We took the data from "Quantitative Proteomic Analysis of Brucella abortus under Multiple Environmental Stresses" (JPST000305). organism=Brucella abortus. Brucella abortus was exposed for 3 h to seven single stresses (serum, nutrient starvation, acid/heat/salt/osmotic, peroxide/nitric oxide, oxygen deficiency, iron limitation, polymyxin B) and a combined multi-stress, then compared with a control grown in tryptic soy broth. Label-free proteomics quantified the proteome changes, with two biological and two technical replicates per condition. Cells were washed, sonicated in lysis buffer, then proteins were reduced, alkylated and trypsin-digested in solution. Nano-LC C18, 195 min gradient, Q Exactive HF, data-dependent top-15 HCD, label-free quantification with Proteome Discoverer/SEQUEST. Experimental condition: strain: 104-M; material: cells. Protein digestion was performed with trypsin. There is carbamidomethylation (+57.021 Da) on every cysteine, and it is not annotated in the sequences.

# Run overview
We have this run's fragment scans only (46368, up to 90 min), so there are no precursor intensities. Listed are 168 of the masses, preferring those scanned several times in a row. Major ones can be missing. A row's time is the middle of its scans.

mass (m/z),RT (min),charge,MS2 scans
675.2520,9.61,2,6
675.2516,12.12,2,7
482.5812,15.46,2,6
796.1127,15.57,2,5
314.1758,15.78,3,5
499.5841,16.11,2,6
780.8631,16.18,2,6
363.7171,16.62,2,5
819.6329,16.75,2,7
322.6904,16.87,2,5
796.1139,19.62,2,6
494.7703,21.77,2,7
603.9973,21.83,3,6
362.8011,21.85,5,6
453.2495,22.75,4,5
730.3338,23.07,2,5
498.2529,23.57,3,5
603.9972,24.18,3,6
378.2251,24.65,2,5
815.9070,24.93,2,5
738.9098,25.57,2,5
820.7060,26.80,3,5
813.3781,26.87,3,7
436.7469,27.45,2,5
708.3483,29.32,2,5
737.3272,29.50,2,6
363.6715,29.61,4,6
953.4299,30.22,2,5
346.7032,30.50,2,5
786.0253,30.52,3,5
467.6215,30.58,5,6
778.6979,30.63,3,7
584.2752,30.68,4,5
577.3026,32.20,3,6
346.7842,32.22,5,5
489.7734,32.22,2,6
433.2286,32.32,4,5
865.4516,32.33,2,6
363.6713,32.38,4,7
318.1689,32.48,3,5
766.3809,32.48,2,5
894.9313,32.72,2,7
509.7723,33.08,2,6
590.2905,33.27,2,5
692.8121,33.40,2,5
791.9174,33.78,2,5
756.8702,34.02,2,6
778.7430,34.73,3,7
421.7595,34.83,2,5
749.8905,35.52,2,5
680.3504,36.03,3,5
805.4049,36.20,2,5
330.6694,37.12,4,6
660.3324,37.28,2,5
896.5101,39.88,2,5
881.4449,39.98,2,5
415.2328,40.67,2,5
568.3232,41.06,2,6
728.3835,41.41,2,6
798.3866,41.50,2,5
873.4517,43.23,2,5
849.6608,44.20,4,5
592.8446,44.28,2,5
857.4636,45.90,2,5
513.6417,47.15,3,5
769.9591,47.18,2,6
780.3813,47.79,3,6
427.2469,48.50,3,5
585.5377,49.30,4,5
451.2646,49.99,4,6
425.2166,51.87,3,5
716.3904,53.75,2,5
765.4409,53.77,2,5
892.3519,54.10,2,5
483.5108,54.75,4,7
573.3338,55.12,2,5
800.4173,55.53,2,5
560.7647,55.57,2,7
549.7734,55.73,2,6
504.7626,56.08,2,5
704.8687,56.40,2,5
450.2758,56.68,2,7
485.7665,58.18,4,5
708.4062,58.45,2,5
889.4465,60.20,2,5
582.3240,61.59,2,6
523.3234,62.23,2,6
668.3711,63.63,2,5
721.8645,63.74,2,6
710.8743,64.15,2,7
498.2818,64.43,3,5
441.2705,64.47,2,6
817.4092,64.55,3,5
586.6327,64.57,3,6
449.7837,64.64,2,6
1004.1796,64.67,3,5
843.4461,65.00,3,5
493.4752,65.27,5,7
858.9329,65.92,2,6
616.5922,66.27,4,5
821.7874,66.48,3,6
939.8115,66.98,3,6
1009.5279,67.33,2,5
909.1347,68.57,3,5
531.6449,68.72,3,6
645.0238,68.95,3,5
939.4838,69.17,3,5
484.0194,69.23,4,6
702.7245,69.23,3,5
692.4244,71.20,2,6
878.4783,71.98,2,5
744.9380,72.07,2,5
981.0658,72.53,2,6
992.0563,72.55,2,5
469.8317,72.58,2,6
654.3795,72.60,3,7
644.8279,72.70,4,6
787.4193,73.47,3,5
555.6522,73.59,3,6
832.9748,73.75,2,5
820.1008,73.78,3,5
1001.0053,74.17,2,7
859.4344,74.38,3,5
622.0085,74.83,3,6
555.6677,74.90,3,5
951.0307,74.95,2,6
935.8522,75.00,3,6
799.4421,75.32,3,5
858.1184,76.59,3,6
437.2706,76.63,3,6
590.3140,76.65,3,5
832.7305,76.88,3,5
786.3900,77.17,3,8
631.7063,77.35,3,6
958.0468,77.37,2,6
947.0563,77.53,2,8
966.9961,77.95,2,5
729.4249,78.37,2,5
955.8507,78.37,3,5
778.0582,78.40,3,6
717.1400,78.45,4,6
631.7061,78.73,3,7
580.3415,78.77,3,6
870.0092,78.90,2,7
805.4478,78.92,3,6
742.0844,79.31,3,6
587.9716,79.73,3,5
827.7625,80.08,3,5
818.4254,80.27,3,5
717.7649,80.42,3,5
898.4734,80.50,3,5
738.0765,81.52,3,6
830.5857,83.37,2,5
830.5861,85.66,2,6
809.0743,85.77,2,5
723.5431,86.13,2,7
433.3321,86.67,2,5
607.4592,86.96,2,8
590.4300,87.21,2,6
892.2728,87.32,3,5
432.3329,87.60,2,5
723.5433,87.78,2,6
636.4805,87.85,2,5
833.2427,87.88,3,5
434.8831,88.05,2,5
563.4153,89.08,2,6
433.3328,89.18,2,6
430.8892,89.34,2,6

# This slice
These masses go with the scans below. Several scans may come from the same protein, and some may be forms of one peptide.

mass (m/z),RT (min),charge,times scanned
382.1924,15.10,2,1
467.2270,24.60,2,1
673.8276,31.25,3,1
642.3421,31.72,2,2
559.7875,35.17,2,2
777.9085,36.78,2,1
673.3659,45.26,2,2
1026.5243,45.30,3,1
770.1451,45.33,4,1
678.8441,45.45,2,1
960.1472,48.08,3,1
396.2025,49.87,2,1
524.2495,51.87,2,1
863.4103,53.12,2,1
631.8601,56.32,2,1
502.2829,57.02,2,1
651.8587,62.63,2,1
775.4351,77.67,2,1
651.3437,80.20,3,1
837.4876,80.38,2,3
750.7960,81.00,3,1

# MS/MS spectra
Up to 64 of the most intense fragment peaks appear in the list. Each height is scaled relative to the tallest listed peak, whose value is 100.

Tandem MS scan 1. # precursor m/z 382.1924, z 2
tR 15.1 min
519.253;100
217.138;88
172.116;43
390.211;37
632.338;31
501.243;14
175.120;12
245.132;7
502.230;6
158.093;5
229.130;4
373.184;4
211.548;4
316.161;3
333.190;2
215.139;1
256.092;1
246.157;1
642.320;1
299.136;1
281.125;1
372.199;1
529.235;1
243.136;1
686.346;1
Ion assignments: [(158.09, "y1-NH3"), (175.12, "y1"), (215.14, "internal IE-CO"), (217.14, "a2"), (229.13, "y2-NH3"), (243.14, "internal IE"), (245.13, "b2"), (246.16, "y2"), (316.16, "y3-NH3"), (333.19, "y3"), (372.20, "y4-H2O"), (373.18, "parent-H2O^2+"), (390.21, "y4"), (501.24, "y5-H2O"), (502.23, "y5-NH3"), (519.25, "y5"), (632.34, "y6")]
Peptide: MIEGSAR - confident

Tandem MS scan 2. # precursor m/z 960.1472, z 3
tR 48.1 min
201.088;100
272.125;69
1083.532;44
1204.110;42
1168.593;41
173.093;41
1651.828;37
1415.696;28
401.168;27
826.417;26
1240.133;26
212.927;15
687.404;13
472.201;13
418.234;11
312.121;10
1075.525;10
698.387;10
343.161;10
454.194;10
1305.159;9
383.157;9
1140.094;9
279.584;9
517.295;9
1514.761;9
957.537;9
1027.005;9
Ion assignments: [(173.09, "a2"), (201.09, "b2"), (272.13, "b3"), (343.16, "internal VEN"), (383.16, "b4-H2O"), (401.17, "b4"), (418.23, "y4"), (454.19, "b5-H2O"), (472.20, "b5"), (517.30, "y5"), (687.40, "y7"), (826.42, "y16^2+"), (957.54, "y10"), (1083.53, "y21^2+"), (1140.09, "y22^2+"), (1168.59, "y23^2+"), (1204.11, "y24^2+"), (1415.70, "y14"), (1514.76, "y15"), (1651.83, "y16")]
Peptide: AEAEAAGINAETVHVENQSAAQGIVEAAK - confident

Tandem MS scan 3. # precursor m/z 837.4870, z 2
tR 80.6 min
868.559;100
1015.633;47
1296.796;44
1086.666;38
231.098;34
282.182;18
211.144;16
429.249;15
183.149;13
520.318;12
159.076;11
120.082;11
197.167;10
Ion assignments: [(120.08, "imm F"), (159.08, "internal TG"), (183.15, "internal PL-CO"), (211.14, "internal PL"), (231.10, "b2"), (282.18, "internal PLA"), (429.25, "y4-NH3"), (868.56, "y8"), (1015.63, "y9"), (1086.67, "y10"), (1296.80, "y12")]
Peptide: TEFPLAFPVILTGIR - fairly confident

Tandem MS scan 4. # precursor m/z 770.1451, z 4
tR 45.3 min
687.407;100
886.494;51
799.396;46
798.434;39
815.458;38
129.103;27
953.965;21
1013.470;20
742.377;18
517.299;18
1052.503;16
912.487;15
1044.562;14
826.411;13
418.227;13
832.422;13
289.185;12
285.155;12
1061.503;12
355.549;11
Against scan 2, this peptide measures about 199.13 Da heavier. Shared peaks include scan 2's y4, y5, y7 and y16^2+.
Ion assignments: [(129.10, "y1-H2O"), (285.16, "internal GIN"), (289.19, "y3"), (418.23, "y4"), (517.30, "y5"), (687.41, "y7"), (742.38, "b8"), (798.43, "y8-NH3"), (799.40, "b9"), (815.46, "y8"), (826.41, "y16^2+"), (886.49, "y9"), (912.49, "b10"), (1044.56, "y11"), (1052.50, "b21-NH3^2+")]
Peptide: AKAEAEAAGINAETVHVENQSAAQGIVEAAK - fairly confident

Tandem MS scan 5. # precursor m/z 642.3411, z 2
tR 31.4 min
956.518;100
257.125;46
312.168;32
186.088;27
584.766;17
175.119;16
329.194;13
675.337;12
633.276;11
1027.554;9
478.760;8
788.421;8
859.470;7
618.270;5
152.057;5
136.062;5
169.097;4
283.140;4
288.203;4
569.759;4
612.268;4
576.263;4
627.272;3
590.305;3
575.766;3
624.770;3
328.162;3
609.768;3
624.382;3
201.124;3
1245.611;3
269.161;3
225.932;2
Ion assignments: [(169.10, "internal AP"), (175.12, "y1"), (186.09, "b2"), (201.12, "internal LS"), (257.13, "b3"), (328.16, "b4"), (478.76, "y9^2+"), (675.34, "y6"), (788.42, "y7"), (859.47, "y8"), (956.52, "y9"), (1027.55, "y10")]
Peptide: ANAAPALSANVER - confident

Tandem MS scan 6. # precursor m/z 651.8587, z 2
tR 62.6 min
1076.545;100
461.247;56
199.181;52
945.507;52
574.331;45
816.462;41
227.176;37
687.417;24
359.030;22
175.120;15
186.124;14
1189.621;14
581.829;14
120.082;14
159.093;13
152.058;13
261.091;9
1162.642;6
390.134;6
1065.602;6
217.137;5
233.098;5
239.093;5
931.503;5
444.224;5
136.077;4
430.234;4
Ion assignments: [(175.12, "y1"), (199.18, "a2"), (227.18, "b2"), (233.10, "internal ME-CO"), (261.09, "internal ME"), (390.13, "internal MEE"), (444.22, "y4-NH3"), (461.25, "y4"), (574.33, "y5"), (687.42, "y6"), (816.46, "y7"), (945.51, "y8"), (1076.55, "y9"), (1189.62, "y10")]
Peptide: ILMEELLGQTR - confident

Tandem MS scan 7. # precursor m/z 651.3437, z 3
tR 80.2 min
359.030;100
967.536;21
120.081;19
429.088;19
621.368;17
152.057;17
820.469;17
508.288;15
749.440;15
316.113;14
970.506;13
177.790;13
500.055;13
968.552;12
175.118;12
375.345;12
Ion assignments: [(120.08, "imm F"), (175.12, "y1"), (316.11, "b3"), (508.29, "y4"), (621.37, "y5"), (749.44, "y6"), (820.47, "y7"), (967.54, "y8")]
Peptide: DAEIDLVTQFAQLYAVR - fairly confident

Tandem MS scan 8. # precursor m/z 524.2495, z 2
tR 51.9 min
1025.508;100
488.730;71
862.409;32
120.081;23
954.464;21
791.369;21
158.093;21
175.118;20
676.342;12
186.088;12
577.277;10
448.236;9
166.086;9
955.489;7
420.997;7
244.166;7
Ion assignments: [(158.09, "a2"), (175.12, "y1"), (186.09, "b2"), (448.24, "y4"), (577.28, "y5"), (676.34, "y6"), (791.37, "y7"), (862.41, "y8")]
Peptide: NAADVEAAMR - confident

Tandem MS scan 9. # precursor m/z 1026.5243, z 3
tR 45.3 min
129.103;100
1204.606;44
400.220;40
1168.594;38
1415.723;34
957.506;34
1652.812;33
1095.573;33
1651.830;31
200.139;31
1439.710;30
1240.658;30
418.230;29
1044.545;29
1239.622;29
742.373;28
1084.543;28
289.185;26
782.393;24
Same neutral mass as scan 4, at another charge and at about the same time. The peaks in common include that scan's b8, y3 and y4.
Ion assignments: [(129.10, "y1-H2O"), (200.14, "b2"), (289.19, "y3"), (400.22, "b4"), (418.23, "y4"), (742.37, "b8"), (782.39, "b16^2+"), (1168.59, "y23^2+"), (1239.62, "y25^2+"), (1415.72, "y14"), (1439.71, "y29^2+"), (1651.83, "y16")]
Peptide: AKAEAEAAGINAETVHVENQSAAQGIVEAAK - fairly confident

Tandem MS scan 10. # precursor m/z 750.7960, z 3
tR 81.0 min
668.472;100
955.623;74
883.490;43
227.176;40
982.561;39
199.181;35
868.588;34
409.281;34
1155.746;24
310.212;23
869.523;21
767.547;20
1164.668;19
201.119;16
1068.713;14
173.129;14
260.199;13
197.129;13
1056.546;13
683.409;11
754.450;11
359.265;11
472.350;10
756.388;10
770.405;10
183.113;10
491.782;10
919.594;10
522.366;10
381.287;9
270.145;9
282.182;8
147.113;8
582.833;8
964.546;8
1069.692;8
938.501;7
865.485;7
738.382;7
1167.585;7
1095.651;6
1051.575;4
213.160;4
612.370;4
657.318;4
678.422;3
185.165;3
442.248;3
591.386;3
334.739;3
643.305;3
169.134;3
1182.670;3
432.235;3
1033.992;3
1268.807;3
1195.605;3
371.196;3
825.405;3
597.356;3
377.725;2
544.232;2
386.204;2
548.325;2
Ion assignments: [(147.11, "y1"), (169.13, "internal VP-CO"), (185.17, "internal VL-CO"), (197.13, "internal VP"), (199.18, "a2"), (213.16, "internal VL"), (227.18, "b2"), (260.20, "y2"), (310.21, "internal PVL"), (334.74, "y6^2+"), (359.27, "y3"), (371.20, "internal AAEV"), (386.20, "internal LGSQ"), (409.28, "internal VPVL"), (472.35, "y4"), (522.37, "internal PVLVI"), (612.37, "b6"), (668.47, "y6"), (683.41, "b7"), (754.45, "b8"), (767.55, "y7"), (865.49, "b9-H2O"), (868.59, "y8"), (883.49, "b9"), (955.62, "y9"), (964.55, "b10-H2O"), (982.56, "b10"), (1068.71, "y10"), (1095.65, "b11"), (1155.75, "y11"), (1164.67, "b12-H2O"), (1182.67, "b12"), (1268.81, "y12")]
Peptide: LLLGSQAAEVLSLSTVPVLVIK - confident

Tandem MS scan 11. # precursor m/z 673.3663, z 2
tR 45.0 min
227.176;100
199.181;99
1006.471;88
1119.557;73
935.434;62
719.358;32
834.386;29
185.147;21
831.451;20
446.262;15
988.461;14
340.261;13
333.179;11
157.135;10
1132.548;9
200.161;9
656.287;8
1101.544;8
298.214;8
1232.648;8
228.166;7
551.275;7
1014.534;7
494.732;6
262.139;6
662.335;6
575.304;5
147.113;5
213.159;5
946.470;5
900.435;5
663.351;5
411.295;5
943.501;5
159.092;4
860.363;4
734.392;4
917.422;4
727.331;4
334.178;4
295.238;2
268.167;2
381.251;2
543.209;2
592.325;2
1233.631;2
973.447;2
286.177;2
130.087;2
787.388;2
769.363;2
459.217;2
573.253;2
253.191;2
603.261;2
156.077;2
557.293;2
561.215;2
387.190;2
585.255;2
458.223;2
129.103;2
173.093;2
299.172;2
Ion assignments: [(129.10, "y1-H2O"), (130.09, "y1-NH3"), (147.11, "y1"), (173.09, "internal AT"), (199.18, "a2"), (227.18, "b2"), (262.14, "y2"), (268.17, "internal IAT-H2O"), (286.18, "internal IAT"), (298.21, "internal LIA"), (333.18, "y3"), (340.26, "b3"), (387.19, "internal GSEL"), (411.30, "b4"), (446.26, "y4"), (459.22, "y9-H2O^2+"), (494.73, "y10-H2O^2+"), (551.28, "y11-H2O^2+"), (557.29, "y5-H2O"), (575.30, "y5"), (662.34, "y6"), (719.36, "y7"), (834.39, "y8"), (917.42, "y9-H2O"), (935.43, "y9"), (988.46, "y10-H2O"), (1006.47, "y10"), (1101.54, "y11-H2O"), (1119.56, "y11"), (1232.65, "y12")]
Peptide: ILIATDGSELADK - confident

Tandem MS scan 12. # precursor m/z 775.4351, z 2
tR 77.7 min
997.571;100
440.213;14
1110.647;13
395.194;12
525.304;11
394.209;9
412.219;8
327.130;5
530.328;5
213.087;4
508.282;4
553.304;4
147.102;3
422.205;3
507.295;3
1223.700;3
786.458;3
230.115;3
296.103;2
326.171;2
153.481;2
Ion assignments: [(213.09, "internal PD"), (326.17, "internal PDL"), (327.13, "b4"), (412.22, "a5"), (422.21, "b5-H2O"), (440.21, "b5"), (525.30, "a6"), (530.33, "y4"), (553.30, "b6"), (997.57, "y9"), (1110.65, "y10")]
Peptide: GGPDLLPAAIDEILR - fairly confident

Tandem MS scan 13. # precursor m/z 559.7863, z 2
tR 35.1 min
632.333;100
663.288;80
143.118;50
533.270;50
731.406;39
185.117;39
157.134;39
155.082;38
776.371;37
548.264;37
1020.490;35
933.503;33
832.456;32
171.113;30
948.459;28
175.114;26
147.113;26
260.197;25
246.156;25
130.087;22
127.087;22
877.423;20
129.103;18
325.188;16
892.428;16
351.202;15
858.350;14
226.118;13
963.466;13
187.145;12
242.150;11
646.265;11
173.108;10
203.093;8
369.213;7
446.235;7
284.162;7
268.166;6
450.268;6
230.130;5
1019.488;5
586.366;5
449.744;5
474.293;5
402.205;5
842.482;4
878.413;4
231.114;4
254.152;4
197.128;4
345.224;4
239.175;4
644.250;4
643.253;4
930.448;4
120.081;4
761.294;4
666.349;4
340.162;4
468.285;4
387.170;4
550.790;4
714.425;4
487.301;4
Ion assignments: nothing assigned
Peptide: unidentified

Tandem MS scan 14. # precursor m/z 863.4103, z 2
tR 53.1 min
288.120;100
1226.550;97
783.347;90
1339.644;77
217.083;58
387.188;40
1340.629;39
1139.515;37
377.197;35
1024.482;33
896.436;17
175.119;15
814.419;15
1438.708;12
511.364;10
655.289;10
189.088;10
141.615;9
Ion assignments: [(175.12, "y1"), (189.09, "a2"), (217.08, "b2"), (288.12, "b3"), (377.20, "y3"), (387.19, "b4"), (655.29, "y5"), (783.35, "y7"), (896.44, "y8"), (1024.48, "y9"), (1139.52, "y10"), (1226.55, "y11"), (1339.64, "y12"), (1438.71, "y13")]
Peptide: SEAVLSDQIGAYDAMR - confident

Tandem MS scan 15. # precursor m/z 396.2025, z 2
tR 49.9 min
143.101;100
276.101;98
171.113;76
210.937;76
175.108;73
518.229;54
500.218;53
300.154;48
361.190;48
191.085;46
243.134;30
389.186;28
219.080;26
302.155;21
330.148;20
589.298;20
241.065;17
Ion assignments: [(171.11, "internal GL"), (175.11, "y2"), (191.09, "a2"), (219.08, "b2"), (243.13, "internal LE"), (276.10, "b3"), (300.15, "internal GLE"), (302.16, "internal MGL"), (361.19, "a4"), (389.19, "b4"), (500.22, "b5-H2O"), (518.23, "b5")]
Peptide: SMGLEVVG - confident

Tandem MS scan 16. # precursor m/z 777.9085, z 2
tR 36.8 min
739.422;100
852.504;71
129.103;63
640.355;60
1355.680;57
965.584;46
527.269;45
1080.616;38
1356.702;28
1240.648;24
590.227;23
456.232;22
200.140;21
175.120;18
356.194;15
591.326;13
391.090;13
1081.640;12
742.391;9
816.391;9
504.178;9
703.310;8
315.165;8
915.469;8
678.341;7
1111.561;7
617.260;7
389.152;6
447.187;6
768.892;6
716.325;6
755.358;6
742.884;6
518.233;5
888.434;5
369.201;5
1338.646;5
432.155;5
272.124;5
Ion assignments: [(175.12, "y1"), (200.14, "b2"), (315.17, "b3"), (369.20, "y3"), (389.15, "internal CDL"), (391.09, "internal DCD"), (456.23, "y4"), (504.18, "internal DCDL"), (527.27, "y5"), (590.23, "b5"), (640.36, "y6"), (678.34, "y12^2+"), (703.31, "b6"), (739.42, "y7"), (742.39, "y13^2+"), (768.89, "parent-H2O^2+"), (816.39, "b7"), (852.50, "y8"), (915.47, "b8"), (965.58, "y9"), (1080.62, "y10"), (1240.65, "y11"), (1338.65, "y12-NH3"), (1355.68, "y12")]
Peptide: AKDCDLIVIASHGR - confident

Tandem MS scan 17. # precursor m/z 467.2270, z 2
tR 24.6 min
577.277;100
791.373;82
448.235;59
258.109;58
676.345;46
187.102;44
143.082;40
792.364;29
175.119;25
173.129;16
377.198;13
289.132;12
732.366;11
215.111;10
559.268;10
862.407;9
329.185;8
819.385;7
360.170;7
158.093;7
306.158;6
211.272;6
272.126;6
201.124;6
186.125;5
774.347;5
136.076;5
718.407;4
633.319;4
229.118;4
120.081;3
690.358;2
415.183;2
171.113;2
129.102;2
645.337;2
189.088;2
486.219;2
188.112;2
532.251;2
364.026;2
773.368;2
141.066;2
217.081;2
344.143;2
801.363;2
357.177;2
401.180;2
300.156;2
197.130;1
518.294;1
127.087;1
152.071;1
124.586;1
Compared with scan 8, this peptide measures about 114.05 Da lighter. Shared peaks include scan 8's y1, y4, y5, y6, y7 and y8.
Ion assignments: [(143.08, "b2"), (158.09, "y1-NH3"), (175.12, "y1"), (201.12, "internal VE-CO"), (229.12, "internal VE"), (258.11, "b3"), (272.13, "internal EAA"), (289.13, "y2-NH3"), (300.16, "internal VEA"), (306.16, "y2"), (329.19, "a4"), (344.14, "internal DVE"), (357.18, "b4"), (360.17, "y3-NH3"), (377.20, "y3"), (415.18, "internal ADVE"), (448.24, "y4"), (486.22, "b5"), (559.27, "y5-H2O"), (577.28, "y5"), (676.35, "y6"), (773.37, "y7-H2O"), (774.35, "y7-NH3"), (791.37, "y7"), (862.41, "y8")]
Peptide: AADVEAAMR - confident

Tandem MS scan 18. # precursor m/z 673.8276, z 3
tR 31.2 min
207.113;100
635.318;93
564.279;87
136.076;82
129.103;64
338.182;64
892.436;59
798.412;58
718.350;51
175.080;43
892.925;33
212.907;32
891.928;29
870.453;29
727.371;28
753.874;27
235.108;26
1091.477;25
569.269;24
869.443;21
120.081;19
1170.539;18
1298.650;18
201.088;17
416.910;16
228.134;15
Ion assignments: nothing assigned
Peptide: unassigned

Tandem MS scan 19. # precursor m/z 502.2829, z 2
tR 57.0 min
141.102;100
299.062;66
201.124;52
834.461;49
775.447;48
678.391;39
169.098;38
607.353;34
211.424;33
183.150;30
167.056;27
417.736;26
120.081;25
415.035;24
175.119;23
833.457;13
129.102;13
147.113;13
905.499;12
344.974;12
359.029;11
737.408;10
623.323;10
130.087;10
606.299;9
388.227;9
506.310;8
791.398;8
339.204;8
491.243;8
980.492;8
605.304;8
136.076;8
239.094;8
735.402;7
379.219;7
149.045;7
Ion assignments: [(120.08, "imm F"), (175.12, "y1"), (201.12, "a2"), (379.22, "y7-H2O^2+"), (388.23, "y7^2+"), (506.31, "y4"), (607.35, "y5"), (678.39, "y6"), (775.45, "y7")]
Peptide: DIPATALFR - fairly confident

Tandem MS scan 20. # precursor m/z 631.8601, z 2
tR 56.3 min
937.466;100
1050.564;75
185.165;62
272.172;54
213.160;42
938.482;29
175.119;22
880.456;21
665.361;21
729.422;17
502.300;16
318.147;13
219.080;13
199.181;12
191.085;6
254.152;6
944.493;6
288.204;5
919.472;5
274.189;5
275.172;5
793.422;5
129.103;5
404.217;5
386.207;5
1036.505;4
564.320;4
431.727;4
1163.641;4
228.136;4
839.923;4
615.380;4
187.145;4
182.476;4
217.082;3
Ion assignments: [(175.12, "y1"), (185.17, "a2"), (213.16, "b2"), (288.20, "y2"), (386.21, "internal LGSQ"), (431.73, "y7-H2O^2+"), (564.32, "y4"), (665.36, "y5"), (793.42, "y6"), (880.46, "y7"), (919.47, "y8-H2O"), (937.47, "y8"), (1050.56, "y9"), (1163.64, "y10")]
Peptide: VLLGSQTFELR - confident

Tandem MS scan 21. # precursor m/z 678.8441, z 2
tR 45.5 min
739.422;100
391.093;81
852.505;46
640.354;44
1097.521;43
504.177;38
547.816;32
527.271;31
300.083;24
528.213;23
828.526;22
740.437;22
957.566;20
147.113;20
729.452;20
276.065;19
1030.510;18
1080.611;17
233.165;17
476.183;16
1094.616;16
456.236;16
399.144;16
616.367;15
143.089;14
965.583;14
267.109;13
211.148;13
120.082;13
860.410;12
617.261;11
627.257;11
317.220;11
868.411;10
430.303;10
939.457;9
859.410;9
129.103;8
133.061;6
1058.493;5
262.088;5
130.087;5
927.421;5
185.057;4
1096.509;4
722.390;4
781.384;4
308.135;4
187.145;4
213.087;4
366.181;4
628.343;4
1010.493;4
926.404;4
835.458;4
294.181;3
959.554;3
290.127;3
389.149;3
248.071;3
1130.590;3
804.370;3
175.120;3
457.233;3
Ion assignments: [(175.12, "y1"), (248.07, "a2"), (276.07, "b2"), (389.15, "internal CDL"), (391.09, "b3"), (456.24, "y4"), (476.18, "a4"), (504.18, "b4"), (527.27, "y5"), (617.26, "b5"), (640.35, "y6"), (722.39, "y7-NH3"), (739.42, "y7"), (852.51, "y8"), (965.58, "y9"), (1080.61, "y10")]
Peptide: DCDLIVIASHGR via the M+1 peak - confident

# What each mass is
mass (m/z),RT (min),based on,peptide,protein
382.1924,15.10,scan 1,MIEGSAR,rplK
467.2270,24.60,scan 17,AADVEAAMR,rplK
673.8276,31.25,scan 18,not assigned,-
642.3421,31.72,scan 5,ANAAPALSANVER,"ABC transporter, permease protein (Q57FT2)"
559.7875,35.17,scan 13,not assigned,-
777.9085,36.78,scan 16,AKDCDLIVIASHGR,Universal stress protein (Q57AT6)
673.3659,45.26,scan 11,ILIATDGSELADK,Universal stress protein (Q57AT6)
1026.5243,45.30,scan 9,AKAEAEAAGINAETVHVENQSAAQGIVEAAK,Universal stress protein (Q57AT6)
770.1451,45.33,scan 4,AKAEAEAAGINAETVHVENQSAAQGIVEAAK,Universal stress protein (Q57AT6)
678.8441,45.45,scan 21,DCDLIVIASHGR via the M+1 peak,Universal stress protein (Q57AT6)
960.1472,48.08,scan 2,AEAEAAGINAETVHVENQSAAQGIVEAAK,Universal stress protein (Q57AT6)
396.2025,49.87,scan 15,SMGLEVVG,rplK
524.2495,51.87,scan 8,NAADVEAAMR,rplK
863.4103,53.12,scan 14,SEAVLSDQIGAYDAMR,Hypothetical heme-thiolate monooxygenase (Q577H8)
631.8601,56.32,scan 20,VLLGSQTFELR,"ABC transporter, permease protein (Q57FT2)"
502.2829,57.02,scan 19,DIPATALFR,"ABC transporter, permease protein (Q57FT2)"
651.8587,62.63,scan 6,ILMEELLGQTR,Hypothetical heme-thiolate monooxygenase (Q577H8)
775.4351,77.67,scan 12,GGPDLLPAAIDEILR,Hypothetical heme-thiolate monooxygenase (Q577H8)
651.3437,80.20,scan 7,DAEIDLVTQFAQLYAVR,Hypothetical heme-thiolate monooxygenase (Q577H8)
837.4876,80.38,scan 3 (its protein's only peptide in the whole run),TEFPLAFPVILTGIR,"ABC transporter, permease protein (Q57FF6) (rests on one peptide)"
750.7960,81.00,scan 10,LLLGSQAAEVLSLSTVPVLVIK,Universal stress protein (Q57AT6)

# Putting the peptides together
- Scans 1, 8, 15 and 17: 4 peptides of Large ribosomal subunit protein uL11 (rplK, Q57CP4). These scans cover residues 118-142 of its 142 residues.
- Scans 2, 4, 9, 10, 11, 16 and 21: 6 peptides of Universal stress protein (BruAb1_1942, Q57AT6). These scans cover residues 5-17, 78-122 and 128-149 of its 149 residues.
- Scans 5, 19 and 20: 3 peptides of ABC transporter, permease protein (BruAb1_0085, Q57FT2). These scans cover residues 163-173, 251-263 and 386-394 of its 849 residues.
- Scans 6, 7, 12 and 14: 4 peptides of Hypothetical heme-thiolate monooxygenase (BruAb2_0813, Q577H8). These scans cover residues 16-31, 118-134, 255-269 and 349-359 of its 387 residues.